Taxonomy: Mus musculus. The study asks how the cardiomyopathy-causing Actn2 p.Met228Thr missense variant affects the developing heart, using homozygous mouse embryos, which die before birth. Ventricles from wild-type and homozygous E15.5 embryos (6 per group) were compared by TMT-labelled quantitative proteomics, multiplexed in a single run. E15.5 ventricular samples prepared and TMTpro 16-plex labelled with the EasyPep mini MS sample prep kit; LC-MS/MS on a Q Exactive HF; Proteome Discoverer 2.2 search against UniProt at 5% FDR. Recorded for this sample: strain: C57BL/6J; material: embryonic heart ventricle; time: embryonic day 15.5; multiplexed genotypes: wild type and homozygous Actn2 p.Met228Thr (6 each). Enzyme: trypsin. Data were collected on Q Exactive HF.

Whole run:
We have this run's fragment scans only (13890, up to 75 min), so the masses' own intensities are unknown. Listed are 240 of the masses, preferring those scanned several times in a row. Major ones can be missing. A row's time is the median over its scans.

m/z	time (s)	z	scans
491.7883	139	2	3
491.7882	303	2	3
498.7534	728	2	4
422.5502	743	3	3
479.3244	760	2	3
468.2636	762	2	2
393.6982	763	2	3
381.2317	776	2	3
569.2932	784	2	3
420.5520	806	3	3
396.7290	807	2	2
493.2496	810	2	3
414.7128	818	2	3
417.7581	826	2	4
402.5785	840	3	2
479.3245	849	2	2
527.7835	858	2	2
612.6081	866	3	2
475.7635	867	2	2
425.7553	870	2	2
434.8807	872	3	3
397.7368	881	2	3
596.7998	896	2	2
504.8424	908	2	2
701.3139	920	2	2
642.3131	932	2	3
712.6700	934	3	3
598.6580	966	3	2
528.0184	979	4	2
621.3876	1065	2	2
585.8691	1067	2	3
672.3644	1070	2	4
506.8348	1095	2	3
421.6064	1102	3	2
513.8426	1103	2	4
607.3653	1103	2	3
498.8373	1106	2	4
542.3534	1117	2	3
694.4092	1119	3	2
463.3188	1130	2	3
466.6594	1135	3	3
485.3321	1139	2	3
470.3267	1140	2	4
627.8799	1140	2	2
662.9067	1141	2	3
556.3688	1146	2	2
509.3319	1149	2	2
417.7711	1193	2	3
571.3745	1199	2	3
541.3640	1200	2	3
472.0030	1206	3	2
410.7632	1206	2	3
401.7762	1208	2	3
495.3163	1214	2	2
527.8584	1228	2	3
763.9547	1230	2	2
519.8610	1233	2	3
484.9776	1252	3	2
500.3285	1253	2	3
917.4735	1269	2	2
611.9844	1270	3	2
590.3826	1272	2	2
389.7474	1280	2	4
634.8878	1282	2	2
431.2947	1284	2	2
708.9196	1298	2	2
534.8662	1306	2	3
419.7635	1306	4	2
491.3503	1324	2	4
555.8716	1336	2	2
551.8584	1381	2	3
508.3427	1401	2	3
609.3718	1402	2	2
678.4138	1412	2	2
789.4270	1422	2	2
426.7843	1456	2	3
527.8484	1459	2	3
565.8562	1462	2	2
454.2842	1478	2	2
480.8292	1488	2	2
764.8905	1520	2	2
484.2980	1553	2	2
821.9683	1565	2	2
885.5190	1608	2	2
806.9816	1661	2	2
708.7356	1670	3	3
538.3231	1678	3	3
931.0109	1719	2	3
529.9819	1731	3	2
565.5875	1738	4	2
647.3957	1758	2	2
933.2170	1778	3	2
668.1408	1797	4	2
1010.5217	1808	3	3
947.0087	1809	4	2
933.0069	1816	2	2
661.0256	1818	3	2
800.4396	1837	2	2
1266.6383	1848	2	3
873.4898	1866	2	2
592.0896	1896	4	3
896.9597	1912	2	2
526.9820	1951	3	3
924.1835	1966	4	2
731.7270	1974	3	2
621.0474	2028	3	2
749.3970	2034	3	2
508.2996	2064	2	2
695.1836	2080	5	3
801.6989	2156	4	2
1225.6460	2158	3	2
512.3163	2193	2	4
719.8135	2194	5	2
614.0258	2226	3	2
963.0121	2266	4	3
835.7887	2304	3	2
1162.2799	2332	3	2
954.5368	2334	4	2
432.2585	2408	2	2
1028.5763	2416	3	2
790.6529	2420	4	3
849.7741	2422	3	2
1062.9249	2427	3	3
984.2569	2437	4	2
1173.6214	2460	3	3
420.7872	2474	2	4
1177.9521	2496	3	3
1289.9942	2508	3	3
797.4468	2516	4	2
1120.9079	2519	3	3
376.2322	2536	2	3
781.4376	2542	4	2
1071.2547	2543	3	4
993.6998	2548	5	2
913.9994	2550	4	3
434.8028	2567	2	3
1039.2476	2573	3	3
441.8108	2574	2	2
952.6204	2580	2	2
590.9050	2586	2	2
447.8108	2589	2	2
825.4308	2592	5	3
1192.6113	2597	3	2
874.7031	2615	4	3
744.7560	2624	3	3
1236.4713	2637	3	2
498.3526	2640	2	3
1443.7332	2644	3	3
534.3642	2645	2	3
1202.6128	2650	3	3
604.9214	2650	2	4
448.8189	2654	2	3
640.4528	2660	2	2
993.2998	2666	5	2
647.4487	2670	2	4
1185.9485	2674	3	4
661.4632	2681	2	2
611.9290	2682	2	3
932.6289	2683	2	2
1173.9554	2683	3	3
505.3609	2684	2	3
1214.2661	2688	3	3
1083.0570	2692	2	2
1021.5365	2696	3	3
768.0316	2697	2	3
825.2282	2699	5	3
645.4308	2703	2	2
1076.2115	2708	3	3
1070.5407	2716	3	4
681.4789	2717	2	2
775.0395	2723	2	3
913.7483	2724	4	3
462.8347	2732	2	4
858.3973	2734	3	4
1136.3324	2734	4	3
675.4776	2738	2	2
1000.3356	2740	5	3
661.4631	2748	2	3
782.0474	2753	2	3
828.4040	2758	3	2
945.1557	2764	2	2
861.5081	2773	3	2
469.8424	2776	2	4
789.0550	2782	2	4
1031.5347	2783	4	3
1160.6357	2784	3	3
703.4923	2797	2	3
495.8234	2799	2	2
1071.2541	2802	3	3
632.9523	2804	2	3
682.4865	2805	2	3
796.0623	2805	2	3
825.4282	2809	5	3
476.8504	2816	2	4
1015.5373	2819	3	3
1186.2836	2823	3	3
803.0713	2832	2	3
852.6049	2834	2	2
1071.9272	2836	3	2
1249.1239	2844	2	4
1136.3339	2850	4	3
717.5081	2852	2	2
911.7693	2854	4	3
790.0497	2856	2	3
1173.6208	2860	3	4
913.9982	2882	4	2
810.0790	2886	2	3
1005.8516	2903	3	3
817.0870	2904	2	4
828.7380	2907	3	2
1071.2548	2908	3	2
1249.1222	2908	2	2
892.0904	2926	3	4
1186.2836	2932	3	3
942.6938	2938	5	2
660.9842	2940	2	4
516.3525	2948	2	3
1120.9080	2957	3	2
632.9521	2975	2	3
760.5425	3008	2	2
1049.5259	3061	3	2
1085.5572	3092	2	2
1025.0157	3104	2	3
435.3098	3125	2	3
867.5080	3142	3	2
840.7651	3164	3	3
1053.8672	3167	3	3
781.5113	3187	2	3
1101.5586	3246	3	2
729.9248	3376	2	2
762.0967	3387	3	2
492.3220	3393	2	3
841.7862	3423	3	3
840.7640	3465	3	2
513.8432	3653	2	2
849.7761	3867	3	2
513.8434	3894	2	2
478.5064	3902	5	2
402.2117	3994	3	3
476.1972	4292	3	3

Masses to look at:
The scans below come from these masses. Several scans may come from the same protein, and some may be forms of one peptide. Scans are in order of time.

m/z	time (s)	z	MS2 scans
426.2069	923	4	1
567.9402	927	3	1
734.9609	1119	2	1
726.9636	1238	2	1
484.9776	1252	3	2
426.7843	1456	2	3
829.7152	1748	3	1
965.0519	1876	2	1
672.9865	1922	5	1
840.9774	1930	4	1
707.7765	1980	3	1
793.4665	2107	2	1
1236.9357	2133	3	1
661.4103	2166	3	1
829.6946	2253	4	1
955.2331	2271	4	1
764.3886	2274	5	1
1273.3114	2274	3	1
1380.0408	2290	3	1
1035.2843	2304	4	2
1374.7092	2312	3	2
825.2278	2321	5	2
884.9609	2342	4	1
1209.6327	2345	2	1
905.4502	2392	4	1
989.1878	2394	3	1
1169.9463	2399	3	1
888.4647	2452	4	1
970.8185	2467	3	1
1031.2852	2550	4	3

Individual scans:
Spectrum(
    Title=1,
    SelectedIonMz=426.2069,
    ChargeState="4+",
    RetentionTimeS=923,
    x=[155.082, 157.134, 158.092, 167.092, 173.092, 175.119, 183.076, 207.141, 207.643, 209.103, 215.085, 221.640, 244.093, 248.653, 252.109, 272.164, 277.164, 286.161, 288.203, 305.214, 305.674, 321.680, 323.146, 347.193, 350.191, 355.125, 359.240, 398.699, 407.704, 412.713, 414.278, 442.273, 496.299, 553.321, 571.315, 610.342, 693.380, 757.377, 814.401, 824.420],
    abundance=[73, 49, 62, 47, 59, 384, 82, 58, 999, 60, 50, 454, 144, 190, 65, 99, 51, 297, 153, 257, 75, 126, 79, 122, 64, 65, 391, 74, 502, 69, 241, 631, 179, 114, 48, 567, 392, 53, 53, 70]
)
Proposed sequence: [+304.2071]-HEAGDMM[+15.9949]GGHAIR, probability 0.90; [+304.2071]-HEAGDM[+15.9949]MGGHAIR, probability 0.10
The doubt is over which residue is modified.
Interpreted peaks (best match):
y1 +R: 175.119
y2 +I: 288.203
y3 +A: 359.240
y4 +H: 496.299
y4^2+: 248.653
y5 +G: 553.321
y5^2+: 277.164
y6 +G: 610.342
y6^2+: 305.674
y7 +M[+15.9949]: 757.377
b1 +[+304.2071]-H: 442.273
b1^2+: 221.640
b2 +E: 571.315
b2^2+: 286.161
b3^2+ +A: 321.680
b4^2+ +G: 350.191
b5 +D: 814.401
b5^2+: 407.704
y1-NH3: 158.092
y7-CH4SO: 693.380
y8-CH4SO: 824.420
b5-H2O^2+: 398.699
a1: 414.278
int(HA): 209.103
int(AGD): 244.093
int(GGH): 252.109
int(GGHA): 323.146
tag ion: 305.214

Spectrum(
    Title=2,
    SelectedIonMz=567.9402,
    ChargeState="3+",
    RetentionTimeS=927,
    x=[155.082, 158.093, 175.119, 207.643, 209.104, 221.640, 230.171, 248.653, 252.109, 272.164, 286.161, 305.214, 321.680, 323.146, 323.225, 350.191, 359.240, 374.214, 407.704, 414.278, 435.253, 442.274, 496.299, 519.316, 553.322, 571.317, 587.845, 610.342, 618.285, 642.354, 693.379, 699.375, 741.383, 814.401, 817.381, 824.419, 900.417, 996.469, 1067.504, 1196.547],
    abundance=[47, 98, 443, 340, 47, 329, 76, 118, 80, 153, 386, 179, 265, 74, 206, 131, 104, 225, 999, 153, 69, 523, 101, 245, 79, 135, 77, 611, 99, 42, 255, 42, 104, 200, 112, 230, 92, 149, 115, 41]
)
The same neutral mass as scan 1, at another charge and at about the same time. A modification may sit on another residue here, which would move the fragments between the two sites. Shared peaks include scan 1's b5, b5^2+, y1, y3, y4, y4^2+, y5 and y6.
Proposed sequence: [+304.2071]-HEAGDM[+15.9949]MGGHAIR, probability 0.95
Interpreted peaks:
y1 +R: 175.119
y3 +AI: 359.240
y4 +H: 496.299
y4^2+: 248.653
y5 +G: 553.322
y6 +G: 610.342
y7 +M: 741.383
b1 +[+304.2071]-H: 442.274
b1^2+: 221.640
b2 +E: 571.317
b2^2+: 286.161
b3 +A: 642.354
b3^2+: 321.680
b4 +G: 699.375
b4^2+: 350.191
b5 +D: 814.401
b5^2+: 407.704
y1-NH3: 158.093
y8-CH4SO: 824.419
y10-CH4SO: 996.469
y11-CH4SO: 1067.504
y12-CH4SO: 1196.547
a1: 414.278
int(HA): 209.104
int(GGH): 252.109
int(GGHA): 323.146
tag ion: 305.214

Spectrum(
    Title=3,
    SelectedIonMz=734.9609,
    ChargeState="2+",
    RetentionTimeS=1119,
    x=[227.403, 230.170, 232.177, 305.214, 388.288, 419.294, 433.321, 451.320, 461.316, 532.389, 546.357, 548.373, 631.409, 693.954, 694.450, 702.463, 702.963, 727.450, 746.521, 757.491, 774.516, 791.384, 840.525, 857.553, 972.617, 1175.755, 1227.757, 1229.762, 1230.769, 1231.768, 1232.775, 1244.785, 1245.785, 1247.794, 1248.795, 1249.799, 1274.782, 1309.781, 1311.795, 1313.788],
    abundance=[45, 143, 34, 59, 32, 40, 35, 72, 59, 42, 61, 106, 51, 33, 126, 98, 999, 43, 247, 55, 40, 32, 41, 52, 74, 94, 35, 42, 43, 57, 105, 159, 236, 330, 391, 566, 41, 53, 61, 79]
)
Proposed sequence: [+304.2071]-RVTIM[+15.9949]PK[+304.2071], probability 0.90
Interpreted peaks:
y1 +K[+304.2071]: 451.320
y2 +P: 548.373
b1 +[+304.2071]-R: 461.316
b4 +VTI: 774.516
y3-CH4SO: 631.409
b4-NH3: 757.491
b5-CH4SO: 857.553
a1: 433.321
a2: 532.389
a4: 746.521
p-CH4SO^2+: 702.963
tag ion: 305.214

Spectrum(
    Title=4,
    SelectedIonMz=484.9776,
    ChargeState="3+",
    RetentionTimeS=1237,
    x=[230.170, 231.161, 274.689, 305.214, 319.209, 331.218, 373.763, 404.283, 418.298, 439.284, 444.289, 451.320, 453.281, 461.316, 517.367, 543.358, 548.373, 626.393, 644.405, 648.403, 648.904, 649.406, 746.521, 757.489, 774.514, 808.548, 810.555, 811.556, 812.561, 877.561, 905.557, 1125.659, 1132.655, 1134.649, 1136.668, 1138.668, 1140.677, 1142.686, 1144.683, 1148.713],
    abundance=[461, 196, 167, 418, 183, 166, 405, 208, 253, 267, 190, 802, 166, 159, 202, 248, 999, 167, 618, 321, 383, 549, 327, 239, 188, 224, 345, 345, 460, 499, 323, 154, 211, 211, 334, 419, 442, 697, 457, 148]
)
Against scan 3, this peptide measures about 16.00 Da lighter. The peaks in common include that scan's b1, b4, y1 and y2.
Proposed sequence: [+304.2071]-RVTIMPK[+304.2071], probability 0.99
Interpreted peaks:
y1 +K[+304.2071]: 451.320
y2 +P: 548.373
y2^2+: 274.689
b1 +[+304.2071]-R: 461.316
b1^2+: 231.161
b3^2+ +VT: 331.218
b4 +I: 774.514
b5 +M: 905.557
b5^2+: 453.281
b2-NH3: 543.358
b3-NH3: 644.405
b4-NH3: 757.489
a4: 746.521
a5: 877.561
tag ion: 305.214

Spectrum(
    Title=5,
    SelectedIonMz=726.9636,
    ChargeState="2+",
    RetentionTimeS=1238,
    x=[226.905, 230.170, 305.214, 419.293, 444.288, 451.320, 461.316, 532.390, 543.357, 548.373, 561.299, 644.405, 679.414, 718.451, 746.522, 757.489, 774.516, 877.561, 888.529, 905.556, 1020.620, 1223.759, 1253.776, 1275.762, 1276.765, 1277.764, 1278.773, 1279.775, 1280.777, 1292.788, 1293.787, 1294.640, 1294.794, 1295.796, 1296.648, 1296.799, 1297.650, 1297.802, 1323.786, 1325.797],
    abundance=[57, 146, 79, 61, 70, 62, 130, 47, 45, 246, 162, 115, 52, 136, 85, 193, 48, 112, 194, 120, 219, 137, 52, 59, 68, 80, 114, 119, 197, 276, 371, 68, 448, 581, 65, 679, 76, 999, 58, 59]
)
Same neutral mass as scan 4, in a different charge state and at about the same time. The peaks in common include that scan's b1, b4, b5, y1 and y2.
Proposed sequence: [+304.2071]-RVTIMPK[+304.2071], probability 0.99
Interpreted peaks:
y1 +K[+304.2071]: 451.320
y2 +P: 548.373
y3 +M: 679.414
b1 +[+304.2071]-R: 461.316
b4 +VTI: 774.516
b5 +M: 905.556
b2-NH3: 543.357
b3-NH3: 644.405
b4-NH3: 757.489
b5-NH3: 888.529
a2: 532.390
a4: 746.522
a5: 877.561
p-NH3^2+: 718.451
tag ion: 305.214

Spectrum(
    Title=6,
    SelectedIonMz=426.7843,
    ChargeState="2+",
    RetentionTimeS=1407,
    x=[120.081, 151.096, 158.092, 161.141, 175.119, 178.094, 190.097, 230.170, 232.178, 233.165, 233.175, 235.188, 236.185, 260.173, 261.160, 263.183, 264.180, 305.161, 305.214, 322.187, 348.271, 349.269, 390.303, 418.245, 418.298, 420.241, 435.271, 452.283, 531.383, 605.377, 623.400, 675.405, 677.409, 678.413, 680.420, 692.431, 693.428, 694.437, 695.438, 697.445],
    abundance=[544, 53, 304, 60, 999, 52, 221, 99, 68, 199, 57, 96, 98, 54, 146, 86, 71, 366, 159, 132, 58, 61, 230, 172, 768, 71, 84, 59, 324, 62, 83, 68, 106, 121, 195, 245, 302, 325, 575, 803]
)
Proposed sequence: unidentified

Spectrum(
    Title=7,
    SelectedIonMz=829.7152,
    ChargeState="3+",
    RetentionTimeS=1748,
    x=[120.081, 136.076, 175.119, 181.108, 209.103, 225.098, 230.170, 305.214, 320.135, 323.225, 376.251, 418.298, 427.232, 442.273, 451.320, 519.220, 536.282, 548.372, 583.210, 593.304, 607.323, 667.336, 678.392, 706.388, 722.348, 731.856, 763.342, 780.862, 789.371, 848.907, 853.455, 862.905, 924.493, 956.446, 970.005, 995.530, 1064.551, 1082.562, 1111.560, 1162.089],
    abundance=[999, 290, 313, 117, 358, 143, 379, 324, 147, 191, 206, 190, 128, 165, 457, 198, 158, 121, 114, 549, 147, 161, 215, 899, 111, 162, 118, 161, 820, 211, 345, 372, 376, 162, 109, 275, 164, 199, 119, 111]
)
Proposed sequence: [+304.2071]-AC[+57.0215]GLFAASHNEDFPFHAEY, probability 0.99
Interpreted peaks:
y4: 519.220
y6 +PF: 763.342
b1 +[+304.2071]-A: 376.251
b2 +C[+57.0215]: 536.282
b3 +G: 593.304
b4 +L: 706.388
b5 +F: 853.455
b6 +A: 924.493
b7 +A: 995.530
b8 +S: 1082.562
b10^2+ +HN: 667.336
b11^2+ +E: 731.856
b12^2+ +D: 789.371
b13^2+ +F: 862.905
b8-H2O: 1064.551
b12-NH3^2+: 780.862
a4: 678.392
int(HA-CO): 181.108
int(HA): 209.103
int(SH): 225.098
immonium F: 120.081
immonium Y: 136.076
tag ion: 305.214

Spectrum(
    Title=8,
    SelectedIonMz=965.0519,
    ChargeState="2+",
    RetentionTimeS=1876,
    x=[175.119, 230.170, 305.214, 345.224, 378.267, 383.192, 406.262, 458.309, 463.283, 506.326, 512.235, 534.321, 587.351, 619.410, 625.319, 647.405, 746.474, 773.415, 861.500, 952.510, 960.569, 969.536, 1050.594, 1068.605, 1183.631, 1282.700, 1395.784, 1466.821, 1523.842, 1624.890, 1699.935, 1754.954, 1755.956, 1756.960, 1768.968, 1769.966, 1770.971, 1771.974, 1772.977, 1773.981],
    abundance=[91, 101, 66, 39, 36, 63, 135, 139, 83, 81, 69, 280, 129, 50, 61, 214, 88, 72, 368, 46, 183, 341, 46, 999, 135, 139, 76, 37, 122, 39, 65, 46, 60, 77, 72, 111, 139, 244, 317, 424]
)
Proposed sequence: [+304.2071]-TGAIVDVPVGEELLGR, probability 0.99
Interpreted peaks:
y1 +R: 175.119
y3 +LG: 345.224
y4 +L: 458.309
y5 +E: 587.351
y7 +GE: 773.415
y9 +PV: 969.536
y10 +V: 1068.605
y11 +D: 1183.631
y12 +V: 1282.700
y13 +I: 1395.784
y14 +A: 1466.821
y15 +G: 1523.842
b1 +[+304.2071]-T: 406.262
b2 +G: 463.283
b3 +A: 534.321
b4 +I: 647.405
b5 +V: 746.474
b6 +D: 861.500
b7 +V: 960.569
y9-NH3: 952.510
y10-H2O: 1050.594
a1: 378.267
a3: 506.326
a4: 619.410
int(PVGE): 383.192
int(PVGEE): 512.235
int(PVGEEL): 625.319
tag ion: 305.214

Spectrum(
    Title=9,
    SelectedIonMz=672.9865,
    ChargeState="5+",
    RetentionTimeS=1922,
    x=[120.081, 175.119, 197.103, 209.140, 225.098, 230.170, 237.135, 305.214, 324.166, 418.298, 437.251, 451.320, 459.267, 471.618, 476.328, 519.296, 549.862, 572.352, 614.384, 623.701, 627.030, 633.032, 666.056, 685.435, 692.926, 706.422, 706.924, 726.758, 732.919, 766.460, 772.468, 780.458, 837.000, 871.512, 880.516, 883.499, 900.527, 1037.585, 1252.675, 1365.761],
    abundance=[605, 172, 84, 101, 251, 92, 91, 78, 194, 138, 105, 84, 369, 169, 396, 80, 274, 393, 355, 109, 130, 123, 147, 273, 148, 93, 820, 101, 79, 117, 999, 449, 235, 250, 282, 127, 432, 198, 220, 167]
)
Proposed sequence: [+304.2071]-ITK[+304.2071]FENAFLSHVISQHQSLLGNIR, probability 0.99
Interpreted peaks:
y1 +R: 175.119
y4 +GNI: 459.267
y5 +L: 572.352
y6 +L: 685.435
y7 +S: 772.468
y8 +Q: 900.527
y9 +H: 1037.585
y9^2+: 519.296
y11 +SQ: 1252.675
y12 +I: 1365.761
y13^2+ +V: 732.919
b1 +[+304.2071]-I: 418.298
b3^2+ +TK[+304.2071]: 476.328
b4^2+ +F: 549.862
b5^2+ +E: 614.384
b7^2+ +NA: 706.924
b8^2+ +F: 780.458
b9^2+ +L: 837.000
b10^2+ +S: 880.516
b11^3+ +H: 633.032
b12^3+ +V: 666.056
y8-NH3: 883.499
b10-H2O^2+: 871.512
int(SH-CO): 197.103
int(HV-CO): 209.140
int(SH): 225.098
int(HV): 237.135
int(SHV): 324.166
int(LSHV): 437.251
immonium F: 120.081
tag ion: 305.214

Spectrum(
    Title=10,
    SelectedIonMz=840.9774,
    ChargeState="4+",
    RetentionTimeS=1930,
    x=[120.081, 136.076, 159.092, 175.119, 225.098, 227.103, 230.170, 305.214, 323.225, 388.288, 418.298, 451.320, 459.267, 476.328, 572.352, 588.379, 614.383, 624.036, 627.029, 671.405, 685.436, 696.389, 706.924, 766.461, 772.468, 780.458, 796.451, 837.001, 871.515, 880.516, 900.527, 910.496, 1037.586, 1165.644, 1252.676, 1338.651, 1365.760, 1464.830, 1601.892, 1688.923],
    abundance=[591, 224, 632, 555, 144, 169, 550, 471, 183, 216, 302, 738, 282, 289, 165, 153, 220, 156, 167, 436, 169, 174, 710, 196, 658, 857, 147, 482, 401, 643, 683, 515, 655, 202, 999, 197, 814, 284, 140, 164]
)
The same neutral mass as scan 9, in a different charge state and at about the same time. Shared peaks include scan 9's y4, y5, y6, y7, y8, y9, y11 and y12.
Proposed sequence: [+304.2071]-ITK[+304.2071]FENAFLSHVISQHQSLLGNIR, probability 0.99
Interpreted peaks:
y1 +R: 175.119
y4 +GNI: 459.267
y5 +L: 572.352
y6 +L: 685.436
y7 +S: 772.468
y8 +Q: 900.527
y9 +H: 1037.586
y10 +Q: 1165.644
y11 +S: 1252.676
y12 +I: 1365.760
y13 +V: 1464.830
y14 +H: 1601.892
y15 +S: 1688.923
b1 +[+304.2071]-I: 418.298
b3^2+ +TK[+304.2071]: 476.328
b5^2+ +FE: 614.383
b6^2+ +N: 671.405
b7^2+ +A: 706.924
b8^2+ +F: 780.458
b9^2+ +L: 837.001
b10^2+ +S: 880.516
b10-H2O^2+: 871.515
int(SH): 225.098
immonium F: 120.081
tag ion: 305.214

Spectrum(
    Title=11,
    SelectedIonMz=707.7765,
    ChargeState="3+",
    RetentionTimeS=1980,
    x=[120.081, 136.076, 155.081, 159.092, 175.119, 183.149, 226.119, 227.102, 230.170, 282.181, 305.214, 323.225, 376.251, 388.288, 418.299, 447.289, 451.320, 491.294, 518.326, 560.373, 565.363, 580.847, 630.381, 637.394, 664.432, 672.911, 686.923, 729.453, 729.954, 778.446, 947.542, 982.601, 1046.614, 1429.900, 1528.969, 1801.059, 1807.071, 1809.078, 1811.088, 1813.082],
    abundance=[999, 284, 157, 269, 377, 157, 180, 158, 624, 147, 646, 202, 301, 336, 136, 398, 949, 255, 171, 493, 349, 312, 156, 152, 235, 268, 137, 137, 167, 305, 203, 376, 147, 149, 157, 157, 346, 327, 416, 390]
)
Proposed sequence: [+304.2071]-WLGFRVPLAIVNK[+304.2071], probability 0.99
Interpreted peaks:
y1 +K[+304.2071]: 451.320
y2 +N: 565.363
y3 +V: 664.432
b1 +[+304.2071]-W: 491.294
b7^2+: 580.847
b8^2+ +L: 637.394
b9^2+ +A: 672.911
b10^2+ +I: 729.453
b5-NH3: 947.542
b6-NH3: 1046.614
int(PLA): 282.181
immonium F: 120.081
immonium W: 159.092
tag ion: 305.214
b10^2+ 13C: 729.954

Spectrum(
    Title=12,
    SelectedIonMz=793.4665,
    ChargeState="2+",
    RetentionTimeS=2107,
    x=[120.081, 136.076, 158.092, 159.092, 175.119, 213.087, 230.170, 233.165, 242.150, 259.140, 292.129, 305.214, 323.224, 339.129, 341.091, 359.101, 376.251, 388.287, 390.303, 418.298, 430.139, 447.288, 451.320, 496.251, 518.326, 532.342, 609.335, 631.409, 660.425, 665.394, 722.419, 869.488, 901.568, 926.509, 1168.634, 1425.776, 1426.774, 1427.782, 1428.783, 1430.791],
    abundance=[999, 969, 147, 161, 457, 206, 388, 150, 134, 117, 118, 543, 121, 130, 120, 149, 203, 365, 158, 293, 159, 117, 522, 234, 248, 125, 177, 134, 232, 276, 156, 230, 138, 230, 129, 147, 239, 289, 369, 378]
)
Proposed sequence: [+304.2071]-LLELQYFISR, probability 0.90
Interpreted peaks:
y1 +R: 175.119
y7: 926.509
y9 +LE: 1168.634
b1 +[+304.2071]-L: 418.298
b3 +LE: 660.425
b5 +LQ: 901.568
y1-NH3: 158.092
a1: 390.303
immonium F: 120.081
immonium Y: 136.076
tag ion: 305.214

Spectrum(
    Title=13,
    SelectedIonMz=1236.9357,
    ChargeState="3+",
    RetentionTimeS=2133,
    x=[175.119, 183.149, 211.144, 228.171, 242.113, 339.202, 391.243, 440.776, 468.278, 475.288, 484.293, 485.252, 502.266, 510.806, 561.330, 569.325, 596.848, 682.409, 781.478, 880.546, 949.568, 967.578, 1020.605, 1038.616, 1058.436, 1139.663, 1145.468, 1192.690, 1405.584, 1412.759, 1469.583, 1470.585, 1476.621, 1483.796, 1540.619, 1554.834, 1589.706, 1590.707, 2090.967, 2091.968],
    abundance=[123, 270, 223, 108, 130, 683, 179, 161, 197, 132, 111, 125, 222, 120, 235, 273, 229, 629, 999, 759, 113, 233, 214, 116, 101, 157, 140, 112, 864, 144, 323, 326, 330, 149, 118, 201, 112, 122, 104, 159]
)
Proposed sequence: [+304.2071]-YTIVVSATASDAAPLQYLAPYSGC[+57.0215]SM[+15.9949]GEYFR, probability 0.99
Interpreted peaks:
y1 +R: 175.119
y3 +YF: 485.252
y12: 1469.583
y13 +A: 1540.619
b1 +[+304.2071]-Y: 468.278
b2 +T: 569.325
b3 +I: 682.409
b4 +V: 781.478
b5 +V: 880.546
b6 +S: 967.578
b7 +A: 1038.616
b8 +T: 1139.663
b11 +ASD: 1412.759
b12 +A: 1483.796
b13 +A: 1554.834
y9-CH4SO: 1058.436
y10-CH4SO: 1145.468
y12-CH4SO: 1405.584
y13-CH4SO: 1476.621
y14-CH4SO: 1589.706
y18-CH4SO: 2090.967
b6-H2O: 949.568
b7-H2O: 1020.605
b9-H2O: 1192.690
int(PL-CO): 183.149
int(PL): 211.144
int(PLQ): 339.202
int(PLQY): 502.266
y12 13C: 1470.585
y14-CH4SO 13C: 1590.707
y18-CH4SO 13C: 2091.968

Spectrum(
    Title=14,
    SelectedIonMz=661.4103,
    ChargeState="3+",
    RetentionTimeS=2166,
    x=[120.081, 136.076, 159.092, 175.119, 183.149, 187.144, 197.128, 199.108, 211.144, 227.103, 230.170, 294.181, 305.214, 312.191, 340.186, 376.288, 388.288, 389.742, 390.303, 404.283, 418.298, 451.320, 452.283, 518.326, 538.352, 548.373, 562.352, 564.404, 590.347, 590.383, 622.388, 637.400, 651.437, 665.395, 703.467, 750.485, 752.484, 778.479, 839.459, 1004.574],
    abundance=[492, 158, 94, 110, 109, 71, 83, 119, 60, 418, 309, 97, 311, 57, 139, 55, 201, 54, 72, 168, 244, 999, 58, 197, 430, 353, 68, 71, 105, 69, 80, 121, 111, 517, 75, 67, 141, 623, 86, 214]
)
Proposed sequence: [+304.2071]-VNFLPEIITLSK[+304.2071], probability 0.99
Interpreted peaks:
y1 +K[+304.2071]: 451.320
y2 +S: 538.352
y3 +L: 651.437
y4 +T: 752.484
b1 +[+304.2071]-V: 404.283
b2 +N: 518.326
b3 +F: 665.395
b4 +L: 778.479
b6 +PE: 1004.574
a1: 376.288
a3: 637.400
a4: 750.485
int(LP-CO): 183.149
int(PE-CO): 199.108
int(LP): 211.144
int(PE): 227.103
int(LPE): 340.186
immonium F: 120.081
tag ion: 305.214

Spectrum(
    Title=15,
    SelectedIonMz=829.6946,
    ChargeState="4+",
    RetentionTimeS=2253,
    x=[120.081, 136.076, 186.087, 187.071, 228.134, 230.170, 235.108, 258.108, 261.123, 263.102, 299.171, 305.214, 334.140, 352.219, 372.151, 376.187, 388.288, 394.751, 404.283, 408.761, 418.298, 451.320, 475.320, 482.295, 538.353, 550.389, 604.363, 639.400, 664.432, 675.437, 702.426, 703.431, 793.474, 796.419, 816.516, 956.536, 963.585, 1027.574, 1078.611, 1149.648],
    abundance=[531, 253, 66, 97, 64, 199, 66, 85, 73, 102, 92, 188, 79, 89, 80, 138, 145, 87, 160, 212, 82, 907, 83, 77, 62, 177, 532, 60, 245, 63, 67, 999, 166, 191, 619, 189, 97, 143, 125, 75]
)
Proposed sequence: [+304.2071]-VAEVLFDAADANAIEEVNLAYENVK[+304.2071], probability 0.99
Interpreted peaks:
y1 +K[+304.2071]: 451.320
y2 +V: 550.389
y3 +N: 664.432
y4 +E: 793.474
y5 +Y: 956.536
y6 +A: 1027.574
b1 +[+304.2071]-V: 404.283
b2 +A: 475.320
b3 +E: 604.363
b4 +V: 703.431
b5 +L: 816.516
b6 +F: 963.585
b7 +D: 1078.611
b8 +A: 1149.648
a4: 675.437
int(AN): 186.087
int(DA): 187.071
int(NL): 228.134
int(AY): 235.108
int(DAA): 258.108
int(FD): 263.102
int(NAI): 299.171
int(FDA): 334.140
int(ADAN): 372.151
int(LFD): 376.187
immonium F: 120.081
immonium Y: 136.076
tag ion: 305.214

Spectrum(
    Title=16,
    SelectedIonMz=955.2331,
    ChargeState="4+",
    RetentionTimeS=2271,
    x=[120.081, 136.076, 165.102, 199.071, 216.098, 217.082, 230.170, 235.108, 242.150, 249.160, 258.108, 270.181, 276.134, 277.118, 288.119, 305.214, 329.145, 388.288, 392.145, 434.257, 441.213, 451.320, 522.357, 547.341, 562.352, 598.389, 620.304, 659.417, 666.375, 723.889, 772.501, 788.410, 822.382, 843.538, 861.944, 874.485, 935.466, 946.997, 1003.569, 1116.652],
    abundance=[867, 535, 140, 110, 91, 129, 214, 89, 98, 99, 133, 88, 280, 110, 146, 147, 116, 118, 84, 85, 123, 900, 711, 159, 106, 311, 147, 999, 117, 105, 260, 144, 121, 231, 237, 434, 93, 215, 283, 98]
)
Proposed sequence: FQSSAVMALQEASEAYLVGLFEDTNLC[+57.0215]AIHAK[+304.2071], probability 0.99
Interpreted peaks:
y1 +K[+304.2071]: 451.320
y2 +A: 522.357
y3 +H: 659.417
y4 +I: 772.501
y5 +A: 843.538
y6 +C[+57.0215]: 1003.569
y7 +L: 1116.652
y9^2+ +TN: 666.375
y10^2+ +D: 723.889
y11^2+ +E: 788.410
y12^2+ +F: 861.944
y14^2+ +GL: 946.997
b2 +FQ: 276.134
b6: 620.304
b8 +MA: 822.382
b9 +L: 935.466
int(SE-H2O): 199.071
int(QS): 216.098
int(SE): 217.082
int(AY): 235.108
int(LQ): 242.150
int(QE): 258.108
int(LVG): 270.181
int(FE): 277.118
int(EAS): 288.119
int(QEA): 329.145
int(FED): 392.145
immonium F: 120.081
immonium Y: 136.076
tag ion: 305.214

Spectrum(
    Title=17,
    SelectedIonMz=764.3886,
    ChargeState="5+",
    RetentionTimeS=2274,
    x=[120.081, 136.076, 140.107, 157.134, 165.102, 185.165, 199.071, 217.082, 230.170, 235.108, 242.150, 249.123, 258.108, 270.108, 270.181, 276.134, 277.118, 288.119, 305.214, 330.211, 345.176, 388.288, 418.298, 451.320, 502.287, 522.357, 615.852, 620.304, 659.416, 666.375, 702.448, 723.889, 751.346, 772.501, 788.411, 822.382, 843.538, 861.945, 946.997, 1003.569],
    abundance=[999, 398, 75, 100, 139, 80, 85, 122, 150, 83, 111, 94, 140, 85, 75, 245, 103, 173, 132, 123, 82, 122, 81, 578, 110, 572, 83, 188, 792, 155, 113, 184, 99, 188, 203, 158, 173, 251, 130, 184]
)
The same neutral mass as scan 16, at another charge and at about the same time. Recurring here: scan 16's y4, y5, y6, y9^2+, y10^2+, y11^2+, y12^2+ and y14^2+.
Proposed sequence: FQSSAVMALQEASEAYLVGLFEDTNLC[+57.0215]AIHAK[+304.2071], probability 0.99
Interpreted peaks:
y1 +K[+304.2071]: 451.320
y2 +A: 522.357
y3 +H: 659.416
y3^2+: 330.211
y4 +I: 772.501
y5 +A: 843.538
y6 +C[+57.0215]: 1003.569
y6^2+: 502.287
y8^2+ +NL: 615.852
y9^2+ +T: 666.375
y10^2+ +D: 723.889
y11^2+ +E: 788.411
y12^2+ +F: 861.945
y14^2+ +GL: 946.997
b2 +FQ: 276.134
b6: 620.304
b7 +M: 751.346
b8 +A: 822.382
int(SE-H2O): 199.071
int(SE): 217.082
int(AY): 235.108
int(LQ): 242.150
int(FE-CO): 249.123
int(QE): 258.108
int(EAS-H2O): 270.108
int(LVG): 270.181
int(FE): 277.118
int(EAS): 288.119
int(SSAV): 345.176
immonium F: 120.081
immonium Y: 136.076
tag ion: 305.214

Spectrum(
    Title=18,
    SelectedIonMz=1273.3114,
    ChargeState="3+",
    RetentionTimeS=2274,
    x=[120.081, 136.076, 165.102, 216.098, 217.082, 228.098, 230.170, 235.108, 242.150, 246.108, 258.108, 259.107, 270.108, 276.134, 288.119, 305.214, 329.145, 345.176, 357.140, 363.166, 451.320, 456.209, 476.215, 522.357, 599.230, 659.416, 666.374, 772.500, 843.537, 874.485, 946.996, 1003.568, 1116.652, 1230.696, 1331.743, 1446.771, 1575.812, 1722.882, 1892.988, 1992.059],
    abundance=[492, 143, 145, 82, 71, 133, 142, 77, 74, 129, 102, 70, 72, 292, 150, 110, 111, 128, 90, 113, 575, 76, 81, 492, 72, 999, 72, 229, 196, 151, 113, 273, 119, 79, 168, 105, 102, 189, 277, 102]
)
The same neutral mass as scan 17, in a different charge state and at about the same time. Shared peaks include scan 17's y1, y2, y3, y4, y5, y6, y9^2+ and y14^2+.
Proposed sequence: FQSSAVMALQEASEAYLVGLFEDTNLC[+57.0215]AIHAK[+304.2071], probability 0.99
Interpreted peaks:
y1 +K[+304.2071]: 451.320
y2 +A: 522.357
y3 +H: 659.416
y4 +I: 772.500
y5 +A: 843.537
y6 +C[+57.0215]: 1003.568
y7 +L: 1116.652
y8 +N: 1230.696
y9 +T: 1331.743
y9^2+: 666.374
y10 +D: 1446.771
y11 +E: 1575.812
y12 +F: 1722.882
y14 +GL: 1892.988
y14^2+: 946.996
y15 +V: 1992.059
b2 +FQ: 276.134
b3 +S: 363.166
b2-NH3: 259.107
int(QS): 216.098
int(SE): 217.082
int(SSA-H2O): 228.098
int(AY): 235.108
int(LQ): 242.150
int(SSA): 246.108
int(QE): 258.108
int(EAS-H2O): 270.108
int(EAS): 288.119
int(QEA): 329.145
int(SSAV): 345.176
immonium F: 120.081
immonium Y: 136.076
tag ion: 305.214

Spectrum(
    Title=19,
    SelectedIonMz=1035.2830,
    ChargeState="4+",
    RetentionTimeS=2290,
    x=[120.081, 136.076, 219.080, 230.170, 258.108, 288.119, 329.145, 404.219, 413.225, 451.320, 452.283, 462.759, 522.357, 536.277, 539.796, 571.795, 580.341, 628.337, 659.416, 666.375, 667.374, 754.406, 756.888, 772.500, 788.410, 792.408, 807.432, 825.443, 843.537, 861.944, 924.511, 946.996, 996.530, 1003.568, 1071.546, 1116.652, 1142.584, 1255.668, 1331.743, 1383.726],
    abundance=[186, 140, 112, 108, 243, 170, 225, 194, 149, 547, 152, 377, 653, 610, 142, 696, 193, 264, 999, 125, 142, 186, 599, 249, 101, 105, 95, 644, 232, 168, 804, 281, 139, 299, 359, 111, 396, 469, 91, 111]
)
Against scan 18, the neutral mass is about 320.19 Da heavier. Shared peaks include that scan's y3, y4, y5, y6, y7, y9, y9^2+ and y14^2+.
Proposed sequence: [+304.2071]-FQSSAVM[+15.9949]ALQEASEAYLVGLFEDTNLC[+57.0215]AIHAK[+304.2071], probability 0.99
Interpreted peaks:
y1 +K[+304.2071]: 451.320
y2 +A: 522.357
y3 +H: 659.416
y4 +I: 772.500
y5 +A: 843.537
y6 +C[+57.0215]: 1003.568
y7 +L: 1116.652
y9 +TN: 1331.743
y9^2+: 666.375
y11^2+ +ED: 788.410
y12^2+ +F: 861.944
y14^2+ +GL: 946.996
y15^2+ +V: 996.530
b1 +[+304.2071]-F: 452.283
b2 +Q: 580.341
b3 +S: 667.374
b4 +S: 754.406
b5 +A: 825.443
b6 +V: 924.511
b7 +M[+15.9949]: 1071.546
b8 +A: 1142.584
b9 +L: 1255.668
b10 +Q: 1383.726
b5-H2O: 807.432
int(M[+15.9949]A): 219.080
int(QE): 258.108
int(EAS): 288.119
int(QEA): 329.145
immonium F: 120.081
immonium Y: 136.076

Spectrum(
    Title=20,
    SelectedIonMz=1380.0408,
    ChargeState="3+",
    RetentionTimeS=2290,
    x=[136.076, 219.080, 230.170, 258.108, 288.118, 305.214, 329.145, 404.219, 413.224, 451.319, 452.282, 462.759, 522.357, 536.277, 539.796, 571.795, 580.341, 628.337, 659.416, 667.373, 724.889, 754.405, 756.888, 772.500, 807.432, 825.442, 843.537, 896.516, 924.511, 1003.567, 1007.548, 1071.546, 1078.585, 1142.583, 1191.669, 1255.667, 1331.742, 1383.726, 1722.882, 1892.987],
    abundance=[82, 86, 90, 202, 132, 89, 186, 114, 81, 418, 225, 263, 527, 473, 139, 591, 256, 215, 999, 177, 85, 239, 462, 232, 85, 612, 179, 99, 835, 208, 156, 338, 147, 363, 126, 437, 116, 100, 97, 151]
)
Same neutral mass as scan 19, at another charge and at about the same time. Shared peaks include that scan's b10, y1, y2, y3, y4, y5, y6 and y9.
Proposed sequence: [+304.2071]-FQSSAVM[+15.9949]ALQEASEAYLVGLFEDTNLC[+57.0215]AIHAK[+304.2071], probability 0.99
Interpreted peaks:
y1 +K[+304.2071]: 451.319
y2 +A: 522.357
y3 +H: 659.416
y4 +I: 772.500
y5 +A: 843.537
y6 +C[+57.0215]: 1003.567
y9 +TNL: 1331.742
y12 +FED: 1722.882
y14 +GL: 1892.987
b1 +[+304.2071]-F: 452.282
b2 +Q: 580.341
b3 +S: 667.373
b4 +S: 754.405
b5 +A: 825.442
b6 +V: 924.511
b7 +M[+15.9949]: 1071.546
b8 +A: 1142.583
b9 +L: 1255.667
b10 +Q: 1383.726
b5-H2O: 807.432
b7-CH4SO: 1007.548
b8-CH4SO: 1078.585
b9-CH4SO: 1191.669
a6: 896.516
int(M[+15.9949]A): 219.080
int(QE): 258.108
int(EAS): 288.118
int(QEA): 329.145
immonium Y: 136.076
tag ion: 305.214

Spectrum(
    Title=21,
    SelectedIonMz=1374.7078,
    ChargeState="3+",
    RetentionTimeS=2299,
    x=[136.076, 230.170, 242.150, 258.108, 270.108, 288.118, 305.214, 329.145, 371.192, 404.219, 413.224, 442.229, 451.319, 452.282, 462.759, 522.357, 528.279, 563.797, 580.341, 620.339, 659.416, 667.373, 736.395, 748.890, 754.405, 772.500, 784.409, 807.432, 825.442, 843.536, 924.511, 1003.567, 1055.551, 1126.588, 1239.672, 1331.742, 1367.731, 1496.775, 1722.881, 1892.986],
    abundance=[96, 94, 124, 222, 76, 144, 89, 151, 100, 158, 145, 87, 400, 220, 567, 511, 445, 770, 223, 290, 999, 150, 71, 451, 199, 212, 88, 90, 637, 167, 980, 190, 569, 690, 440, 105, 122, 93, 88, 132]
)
Relative to scan 18, this peptide measures about 304.19 Da heavier. The peaks in common include scan 18's y2, y3, y4, y5, y6, y9, y12 and y14.
Proposed sequence: [+304.2071]-FQSSAVMALQEASEAYLVGLFEDTNLC[+57.0215]AIHAK[+304.2071], probability 0.99
Interpreted peaks:
y1 +K[+304.2071]: 451.319
y2 +A: 522.357
y3 +H: 659.416
y4 +I: 772.500
y5 +A: 843.536
y6 +C[+57.0215]: 1003.567
y9 +TNL: 1331.742
y12 +FED: 1722.881
y14 +GL: 1892.986
b1 +[+304.2071]-F: 452.282
b2 +Q: 580.341
b3 +S: 667.373
b4 +S: 754.405
b5 +A: 825.442
b6 +V: 924.511
b7 +M: 1055.551
b8 +A: 1126.588
b9 +L: 1239.672
b10 +Q: 1367.731
b11 +E: 1496.775
b4-H2O: 736.395
b5-H2O: 807.432
int(LQ): 242.150
int(QE): 258.108
int(EAS-H2O): 270.108
int(EAS): 288.118
int(QEA): 329.145
int(LQE): 371.192
int(ALQE): 442.229
immonium Y: 136.076
tag ion: 305.214

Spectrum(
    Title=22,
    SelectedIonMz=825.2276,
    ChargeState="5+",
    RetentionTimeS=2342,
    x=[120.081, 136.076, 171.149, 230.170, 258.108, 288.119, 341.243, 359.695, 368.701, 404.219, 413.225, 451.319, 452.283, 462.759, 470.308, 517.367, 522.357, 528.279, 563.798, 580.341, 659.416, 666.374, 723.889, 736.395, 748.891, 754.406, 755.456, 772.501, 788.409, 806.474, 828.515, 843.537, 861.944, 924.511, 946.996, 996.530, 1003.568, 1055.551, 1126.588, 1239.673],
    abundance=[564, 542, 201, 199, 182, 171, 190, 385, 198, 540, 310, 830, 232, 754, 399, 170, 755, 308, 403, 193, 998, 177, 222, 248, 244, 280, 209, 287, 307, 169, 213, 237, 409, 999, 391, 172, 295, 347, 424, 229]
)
The same neutral mass as scan 21, in a different charge state. Shared peaks include scan 21's b8, b9, y1, y2, y3, y4, y5 and y6.
Proposed sequence: [+304.2071]-FQSSAVMALQEASEAYLVGLFEDTNLC[+57.0215]AIHAK[+304.2071], probability 0.99
Interpreted peaks:
y1 +K[+304.2071]: 451.319
y2 +A: 522.357
y3 +H: 659.416
y4 +I: 772.501
y5 +A: 843.537
y6 +C[+57.0215]: 1003.568
y9^2+ +TNL: 666.374
y10^2+ +D: 723.889
y11^2+ +E: 788.409
y12^2+ +F: 861.944
y14^2+ +GL: 946.996
y15^2+ +V: 996.530
b1 +[+304.2071]-F: 452.283
b2 +Q: 580.341
b4 +SS: 754.406
b6 +AV: 924.511
b7 +M: 1055.551
b8 +A: 1126.588
b9 +L: 1239.673
b4-H2O: 736.395
int(QE): 258.108
int(EAS): 288.119
immonium F: 120.081
immonium Y: 136.076

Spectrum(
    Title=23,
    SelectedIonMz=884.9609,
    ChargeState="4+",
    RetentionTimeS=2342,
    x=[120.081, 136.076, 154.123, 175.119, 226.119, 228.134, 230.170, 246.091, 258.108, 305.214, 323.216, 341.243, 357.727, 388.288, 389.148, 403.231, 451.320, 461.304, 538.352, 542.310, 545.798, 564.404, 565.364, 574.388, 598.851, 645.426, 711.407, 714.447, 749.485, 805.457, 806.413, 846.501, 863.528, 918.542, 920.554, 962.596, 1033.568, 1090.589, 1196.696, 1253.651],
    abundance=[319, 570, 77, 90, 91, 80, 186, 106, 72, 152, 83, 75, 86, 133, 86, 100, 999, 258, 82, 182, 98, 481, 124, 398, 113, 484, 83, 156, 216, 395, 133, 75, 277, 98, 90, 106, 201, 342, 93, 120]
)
Proposed sequence: [+304.2071]-GVLAC[+57.0215]LDGYMNIALEQTEEYVNGQLK[+304.2071], probability 0.99
Interpreted peaks:
y1 +K[+304.2071]: 451.320
y2 +L: 564.404
y4 +GQ: 749.485
y5 +N: 863.528
y6 +V: 962.596
b2 +[+304.2071]-GV: 461.304
b3 +L: 574.388
b4 +A: 645.426
b5 +C[+57.0215]: 805.457
b6 +L: 918.542
b7 +D: 1033.568
b8 +G: 1090.589
b9 +Y: 1253.651
y5-NH3: 846.501
int(NI): 228.134
int(MN): 246.091
int(EQ): 258.108
int(C[+57.0215]LD): 389.148
immonium Y: 136.076
tag ion: 305.214

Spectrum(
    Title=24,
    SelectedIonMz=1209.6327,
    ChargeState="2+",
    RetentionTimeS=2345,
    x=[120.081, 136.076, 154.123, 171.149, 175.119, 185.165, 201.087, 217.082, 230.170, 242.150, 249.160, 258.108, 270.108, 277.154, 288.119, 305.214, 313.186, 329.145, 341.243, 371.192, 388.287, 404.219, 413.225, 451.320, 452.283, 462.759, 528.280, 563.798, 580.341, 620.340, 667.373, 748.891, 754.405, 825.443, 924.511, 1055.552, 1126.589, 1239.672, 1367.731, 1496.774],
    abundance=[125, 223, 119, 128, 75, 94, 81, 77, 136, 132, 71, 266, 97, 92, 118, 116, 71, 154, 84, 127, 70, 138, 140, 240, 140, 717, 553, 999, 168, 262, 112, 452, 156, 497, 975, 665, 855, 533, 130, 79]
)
Relative to scan 21, this peptide measures about 1703.85 Da lighter. Recurring here: scan 21's b4, b5, b6, b7, b8, b9, b10 and b11.
Proposed sequence: [+304.2071]-FQSSAVMALQEASEAYLVGL, probability 0.99
Interpreted peaks:
b1 +[+304.2071]-F: 452.283
b2 +Q: 580.341
b3 +S: 667.373
b4 +S: 754.405
b5 +A: 825.443
b6 +V: 924.511
b7 +M: 1055.552
b8 +A: 1126.589
b9 +L: 1239.672
b10 +Q: 1367.731
b11 +E: 1496.774
int(EA): 201.087
int(SE): 217.082
int(LQ): 242.150
int(YL-CO): 249.160
int(QE): 258.108
int(EAS-H2O): 270.108
int(YL): 277.154
int(EAS): 288.119
int(ALQ): 313.186
int(QEA): 329.145
int(LQE): 371.192
immonium F: 120.081
immonium Y: 136.076
tag ion: 305.214

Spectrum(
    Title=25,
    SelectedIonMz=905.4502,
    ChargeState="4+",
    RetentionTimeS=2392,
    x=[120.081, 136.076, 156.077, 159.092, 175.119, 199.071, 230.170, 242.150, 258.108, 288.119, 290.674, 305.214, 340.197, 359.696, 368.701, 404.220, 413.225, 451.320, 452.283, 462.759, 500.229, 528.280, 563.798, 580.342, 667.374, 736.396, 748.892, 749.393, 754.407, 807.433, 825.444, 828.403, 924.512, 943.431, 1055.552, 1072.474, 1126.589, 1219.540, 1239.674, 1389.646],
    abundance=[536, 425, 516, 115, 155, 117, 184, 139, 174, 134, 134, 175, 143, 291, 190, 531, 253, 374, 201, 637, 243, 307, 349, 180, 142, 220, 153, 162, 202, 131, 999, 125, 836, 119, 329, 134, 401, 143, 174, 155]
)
Against scan 21, this peptide measures about 503.33 Da lighter. Recurring here: scan 21's b2, b3, b4, b5, b6, b7, b8 and b9. Moved by the same mass: that scan's y5 to 340.197 (y3 here), y6 to 500.229 (y4 here), y9 to 828.403 (y7 here), y12 to 1219.540 (y10 here), y14 to 1389.646 (y12 here).
Proposed sequence: [+304.2071]-FQSSAVMALQEASEAYLVGLFEDTNLC[+57.0215]AIH, probability 0.99
Interpreted peaks:
y1 +H: 156.077
y3 +AI: 340.197
y4 +C[+57.0215]: 500.229
y7 +TNL: 828.403
y8 +D: 943.431
y9 +E: 1072.474
y10 +F: 1219.540
y12 +GL: 1389.646
b1 +[+304.2071]-F: 452.283
b2 +Q: 580.342
b3 +S: 667.374
b4 +S: 754.407
b5 +A: 825.444
b6 +V: 924.512
b7 +M: 1055.552
b8 +A: 1126.589
b9 +L: 1239.674
b4-H2O: 736.396
b5-H2O: 807.433
int(LQ): 242.150
int(QE): 258.108
int(EAS): 288.119
immonium F: 120.081
immonium Y: 136.076
tag ion: 305.214

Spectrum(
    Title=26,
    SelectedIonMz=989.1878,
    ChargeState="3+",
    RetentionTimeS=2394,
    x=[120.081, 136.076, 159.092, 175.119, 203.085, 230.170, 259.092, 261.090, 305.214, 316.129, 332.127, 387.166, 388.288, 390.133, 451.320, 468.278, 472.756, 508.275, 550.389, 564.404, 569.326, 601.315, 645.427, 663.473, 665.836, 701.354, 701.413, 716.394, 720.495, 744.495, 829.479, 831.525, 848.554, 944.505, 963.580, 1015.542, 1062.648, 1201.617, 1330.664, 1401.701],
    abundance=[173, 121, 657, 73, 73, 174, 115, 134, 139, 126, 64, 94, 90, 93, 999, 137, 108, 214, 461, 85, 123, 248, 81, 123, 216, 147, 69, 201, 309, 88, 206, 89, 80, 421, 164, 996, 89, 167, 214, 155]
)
Proposed sequence: [+304.2071]-YTFLDAWEAMEELVDQGLVK[+304.2071], probability 0.99
Interpreted peaks:
y1 +K[+304.2071]: 451.320
y2 +V: 550.389
y3 +L: 663.473
y4 +G: 720.495
y5 +Q: 848.554
y6 +D: 963.580
y7 +V: 1062.648
b1 +[+304.2071]-Y: 468.278
b2 +T: 569.326
b3 +F: 716.394
b4 +L: 829.479
b5 +D: 944.505
b6 +A: 1015.542
b7 +W: 1201.617
b8 +E: 1330.664
b9 +A: 1401.701
y5-NH3: 831.525
int(AM): 203.085
int(EE): 259.092
int(ME): 261.090
int(WE): 316.129
int(EAM): 332.127
int(AWE): 387.166
int(MEE): 390.133
immonium F: 120.081
immonium Y: 136.076
immonium W: 159.092
tag ion: 305.214

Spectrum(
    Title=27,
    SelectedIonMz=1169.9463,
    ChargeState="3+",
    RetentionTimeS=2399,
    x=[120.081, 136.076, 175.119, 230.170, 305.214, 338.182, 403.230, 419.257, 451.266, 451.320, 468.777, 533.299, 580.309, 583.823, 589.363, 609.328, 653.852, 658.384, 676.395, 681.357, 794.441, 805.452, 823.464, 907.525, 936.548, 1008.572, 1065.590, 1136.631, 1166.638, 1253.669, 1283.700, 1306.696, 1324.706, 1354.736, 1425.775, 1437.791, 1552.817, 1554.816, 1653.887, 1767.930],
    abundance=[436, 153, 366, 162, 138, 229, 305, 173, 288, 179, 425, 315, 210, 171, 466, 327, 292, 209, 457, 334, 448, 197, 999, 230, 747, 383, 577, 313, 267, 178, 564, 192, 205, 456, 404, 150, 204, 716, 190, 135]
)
Proposed sequence: [+304.2071]-NGLSFIETSALDSTNVEAAFQTILTEIYR, probability 0.99
Interpreted peaks:
y1 +R: 175.119
y2 +Y: 338.182
y3 +I: 451.266
y4 +E: 580.309
y5 +T: 681.357
y6 +L: 794.441
y7 +I: 907.525
y8 +T: 1008.572
y9 +Q: 1136.631
y10 +F: 1283.700
y11 +A: 1354.736
y12 +A: 1425.775
y13 +E: 1554.816
y14 +V: 1653.887
y15 +N: 1767.930
b1 +[+304.2071]-N: 419.257
b3 +GL: 589.363
b4 +S: 676.395
b5 +F: 823.464
b6 +I: 936.548
b7 +E: 1065.590
b8 +T: 1166.638
b9 +S: 1253.669
b10 +A: 1324.706
b11 +L: 1437.791
b12 +D: 1552.817
b4-H2O: 658.384
b5-H2O: 805.452
b10-H2O: 1306.696
immonium F: 120.081
immonium Y: 136.076
tag ion: 305.214

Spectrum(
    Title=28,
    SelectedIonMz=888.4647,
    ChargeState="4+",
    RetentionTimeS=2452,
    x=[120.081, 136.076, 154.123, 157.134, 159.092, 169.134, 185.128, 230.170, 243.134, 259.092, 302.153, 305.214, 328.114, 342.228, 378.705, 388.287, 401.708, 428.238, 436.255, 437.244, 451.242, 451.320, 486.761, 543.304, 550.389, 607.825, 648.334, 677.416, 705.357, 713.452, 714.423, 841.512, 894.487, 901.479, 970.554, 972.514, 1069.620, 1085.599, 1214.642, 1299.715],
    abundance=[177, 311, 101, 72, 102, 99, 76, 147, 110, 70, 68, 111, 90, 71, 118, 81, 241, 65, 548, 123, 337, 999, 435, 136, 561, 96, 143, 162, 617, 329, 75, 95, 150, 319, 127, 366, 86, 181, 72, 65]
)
Proposed sequence: [+304.2071]-MPDGPVALEESYSAVMGIVTEVEQYVK[+304.2071] via the M+1 peak, probability 0.99
Interpreted peaks:
y1 +K[+304.2071]: 451.320
y2 +V: 550.389
y3 +Y: 713.452
y4 +Q: 841.512
y5 +E: 970.554
y6 +V: 1069.620
y8 +TE: 1299.715
b1 +[+304.2071]-M: 436.255
b3 +PD: 648.334
b4 +G: 705.357
b6 +PV: 901.479
b7 +A: 972.514
b8 +L: 1085.599
b9 +E: 1214.642
int(AL-CO): 157.134
int(AL): 185.128
int(LE): 243.134
int(EE): 259.092
int(AVM): 302.153
immonium Y: 136.076
tag ion: 305.214

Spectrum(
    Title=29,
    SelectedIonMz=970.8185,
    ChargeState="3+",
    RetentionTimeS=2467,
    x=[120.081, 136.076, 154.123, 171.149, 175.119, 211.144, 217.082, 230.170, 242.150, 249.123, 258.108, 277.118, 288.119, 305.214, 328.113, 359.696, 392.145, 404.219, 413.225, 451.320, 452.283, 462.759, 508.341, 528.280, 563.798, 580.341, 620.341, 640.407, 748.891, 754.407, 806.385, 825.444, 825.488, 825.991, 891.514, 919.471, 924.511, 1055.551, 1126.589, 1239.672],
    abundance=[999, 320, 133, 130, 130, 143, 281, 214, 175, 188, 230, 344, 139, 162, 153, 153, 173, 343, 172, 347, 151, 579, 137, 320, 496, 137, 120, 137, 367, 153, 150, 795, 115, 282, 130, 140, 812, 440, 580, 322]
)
Relative to scan 24, the neutral mass is about 492.18 Da heavier. The peaks in common include that scan's b1, b2, b4, b5, b6, b7, b8 and b9.
Proposed sequence: [+304.2071]-FQSSAVMALQEASEAYLVGLFEDT, probability 0.90
Interpreted peaks:
b1 +[+304.2071]-F: 452.283
b2 +Q: 580.341
b4 +SS: 754.407
b5 +A: 825.444
b6 +V: 924.511
b7 +M: 1055.551
b8 +A: 1126.589
b9 +L: 1239.672
y2-H2O: 217.082
int(LQ): 242.150
int(FE-CO): 249.123
int(QE): 258.108
int(FE): 277.118
int(EAS): 288.119
int(FED): 392.145
immonium F: 120.081
immonium Y: 136.076
tag ion: 305.214

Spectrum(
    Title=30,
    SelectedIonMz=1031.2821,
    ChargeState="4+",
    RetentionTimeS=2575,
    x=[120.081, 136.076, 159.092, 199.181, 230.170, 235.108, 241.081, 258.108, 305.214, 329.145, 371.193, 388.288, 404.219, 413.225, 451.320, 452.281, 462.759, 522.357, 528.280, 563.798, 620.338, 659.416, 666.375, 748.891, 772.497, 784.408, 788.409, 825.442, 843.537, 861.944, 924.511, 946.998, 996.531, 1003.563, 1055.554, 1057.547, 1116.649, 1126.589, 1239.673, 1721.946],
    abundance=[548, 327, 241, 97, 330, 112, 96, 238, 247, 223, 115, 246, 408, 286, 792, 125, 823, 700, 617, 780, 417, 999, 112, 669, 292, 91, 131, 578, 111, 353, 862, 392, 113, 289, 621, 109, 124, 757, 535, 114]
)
Same neutral mass as scan 21, in a different charge state, but 5 min later. Shared peaks include that scan's b8, b9, y1, y2, y3, y4, y5 and y6.
Proposed sequence: [+304.2071]-FQSSAVMALQEASEAYLVGLFEDTNLC[+57.0215]AIHAK[+304.2071], probability 0.99
Interpreted peaks:
y1 +K[+304.2071]: 451.320
y2 +A: 522.357
y3 +H: 659.416
y4 +I: 772.497
y5 +A: 843.537
y6 +C[+57.0215]: 1003.563
y7 +L: 1116.649
y9^2+ +TN: 666.375
y11^2+ +ED: 788.409
y12^2+ +F: 861.944
y14^2+ +GL: 946.998
y15^2+ +V: 996.531
b1 +[+304.2071]-F: 452.281
b5: 825.442
b6 +V: 924.511
b7 +M: 1055.554
b8 +A: 1126.589
b9 +L: 1239.673
int(AY): 235.108
int(QE): 258.108
int(QEA): 329.145
int(LQE): 371.193
immonium F: 120.081
immonium Y: 136.076
tag ion: 305.214

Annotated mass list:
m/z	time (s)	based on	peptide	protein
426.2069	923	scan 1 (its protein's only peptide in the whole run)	[+304.2071]-HEAGDMM[+15.9949]GGHAIR (site uncertain)	Ctsb (rests on one peptide)
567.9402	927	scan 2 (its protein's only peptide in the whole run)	[+304.2071]-HEAGDM[+15.9949]MGGHAIR	Ctsb (rests on one peptide)
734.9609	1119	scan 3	[+304.2071]-RVTIM[+15.9949]PK[+304.2071]	H3c2 (or a close relative)
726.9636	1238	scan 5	[+304.2071]-RVTIMPK[+304.2071]	H3c2 (or a close relative)
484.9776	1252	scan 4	[+304.2071]-RVTIMPK[+304.2071]	H3c2 (or a close relative)
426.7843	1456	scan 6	unknown	-
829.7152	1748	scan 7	[+304.2071]-AC[+57.0215]GLFAASHNEDFPFHAEY	Akr1b10
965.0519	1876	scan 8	[+304.2071]-TGAIVDVPVGEELLGR	Atp5f1a
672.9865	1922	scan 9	[+304.2071]-ITK[+304.2071]FENAFLSHVISQHQSLLGNIR	Atp5f1a
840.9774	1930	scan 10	[+304.2071]-ITK[+304.2071]FENAFLSHVISQHQSLLGNIR	Atp5f1a
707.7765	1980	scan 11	[+304.2071]-WLGFRVPLAIVNK[+304.2071]	Dync1h1
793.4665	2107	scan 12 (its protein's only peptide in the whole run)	[+304.2071]-LLELQYFISR	Glg1 (rests on one peptide)
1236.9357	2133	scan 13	[+304.2071]-YTIVVSATASDAAPLQYLAPYSGC[+57.0215]SM[+15.9949]GEYFR	Atp5f1a
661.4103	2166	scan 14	[+304.2071]-VNFLPEIITLSK[+304.2071]	Dync1h1
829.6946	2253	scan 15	[+304.2071]-VAEVLFDAADANAIEEVNLAYENVK[+304.2071]	Dync1h1
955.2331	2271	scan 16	FQSSAVMALQEASEAYLVGLFEDTNLC[+57.0215]AIHAK[+304.2071]	H3c2
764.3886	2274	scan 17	FQSSAVMALQEASEAYLVGLFEDTNLC[+57.0215]AIHAK[+304.2071]	H3c2
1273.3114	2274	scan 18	FQSSAVMALQEASEAYLVGLFEDTNLC[+57.0215]AIHAK[+304.2071]	H3c2
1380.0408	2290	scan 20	[+304.2071]-FQSSAVM[+15.9949]ALQEASEAYLVGLFEDTNLC[+57.0215]AIHAK[+304.2071]	H3c2
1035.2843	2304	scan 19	[+304.2071]-FQSSAVM[+15.9949]ALQEASEAYLVGLFEDTNLC[+57.0215]AIHAK[+304.2071]	H3c2
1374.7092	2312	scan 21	[+304.2071]-FQSSAVMALQEASEAYLVGLFEDTNLC[+57.0215]AIHAK[+304.2071]	H3c2
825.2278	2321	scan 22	[+304.2071]-FQSSAVMALQEASEAYLVGLFEDTNLC[+57.0215]AIHAK[+304.2071]	H3c2
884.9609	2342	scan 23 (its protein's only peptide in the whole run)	[+304.2071]-GVLAC[+57.0215]LDGYMNIALEQTEEYVNGQLK[+304.2071]	Lsm6 (rests on one peptide)
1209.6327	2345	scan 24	[+304.2071]-FQSSAVMALQEASEAYLVGL	H3c2
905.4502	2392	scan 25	[+304.2071]-FQSSAVMALQEASEAYLVGLFEDTNLC[+57.0215]AIH	H3c2
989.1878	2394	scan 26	[+304.2071]-YTFLDAWEAMEELVDQGLVK[+304.2071]	Akr1b10
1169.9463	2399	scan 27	[+304.2071]-NGLSFIETSALDSTNVEAAFQTILTEIYR	Rab11a
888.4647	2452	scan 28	[+304.2071]-MPDGPVALEESYSAVMGIVTEVEQYVK[+304.2071] via the M+1 peak	Dync1h1
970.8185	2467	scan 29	[+304.2071]-FQSSAVMALQEASEAYLVGLFEDT	H3c2
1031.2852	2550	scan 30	[+304.2071]-FQSSAVMALQEASEAYLVGLFEDTNLC[+57.0215]AIHAK[+304.2071]	H3c2

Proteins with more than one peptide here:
- Scans 3, 4, 5, 16, 17, 18, 19, 20, 21, 22, 24, 25, 29 and 30: 5 peptides of Histone H3.2 (H3c2, P84228). These scans cover residues 85-123 of its 136 residues. 1 of the peptides could also come from a close relative.
- Scans 7 and 26: 2 peptides of aldose reductase (Akr1b10, Q8BIV6). These scans cover residues 136-155 and 298-316 of its 316 residues.
- Scans 8, 9, 10 and 13: 3 peptides of ATP synthase F(1) complex subunit alpha, mitochondrial (Atp5f1a, Q03265). These scans cover residues 134-149, 271-301 and 504-527 of its 553 residues.
- Scans 11, 14, 15 and 28: 4 peptides of Cytoplasmic dynein 1 heavy chain 1 (Dync1h1, Q9JHU4). These scans cover residues 505-529, 735-746, 753-765 and 1024-1050 of its 4644 residues.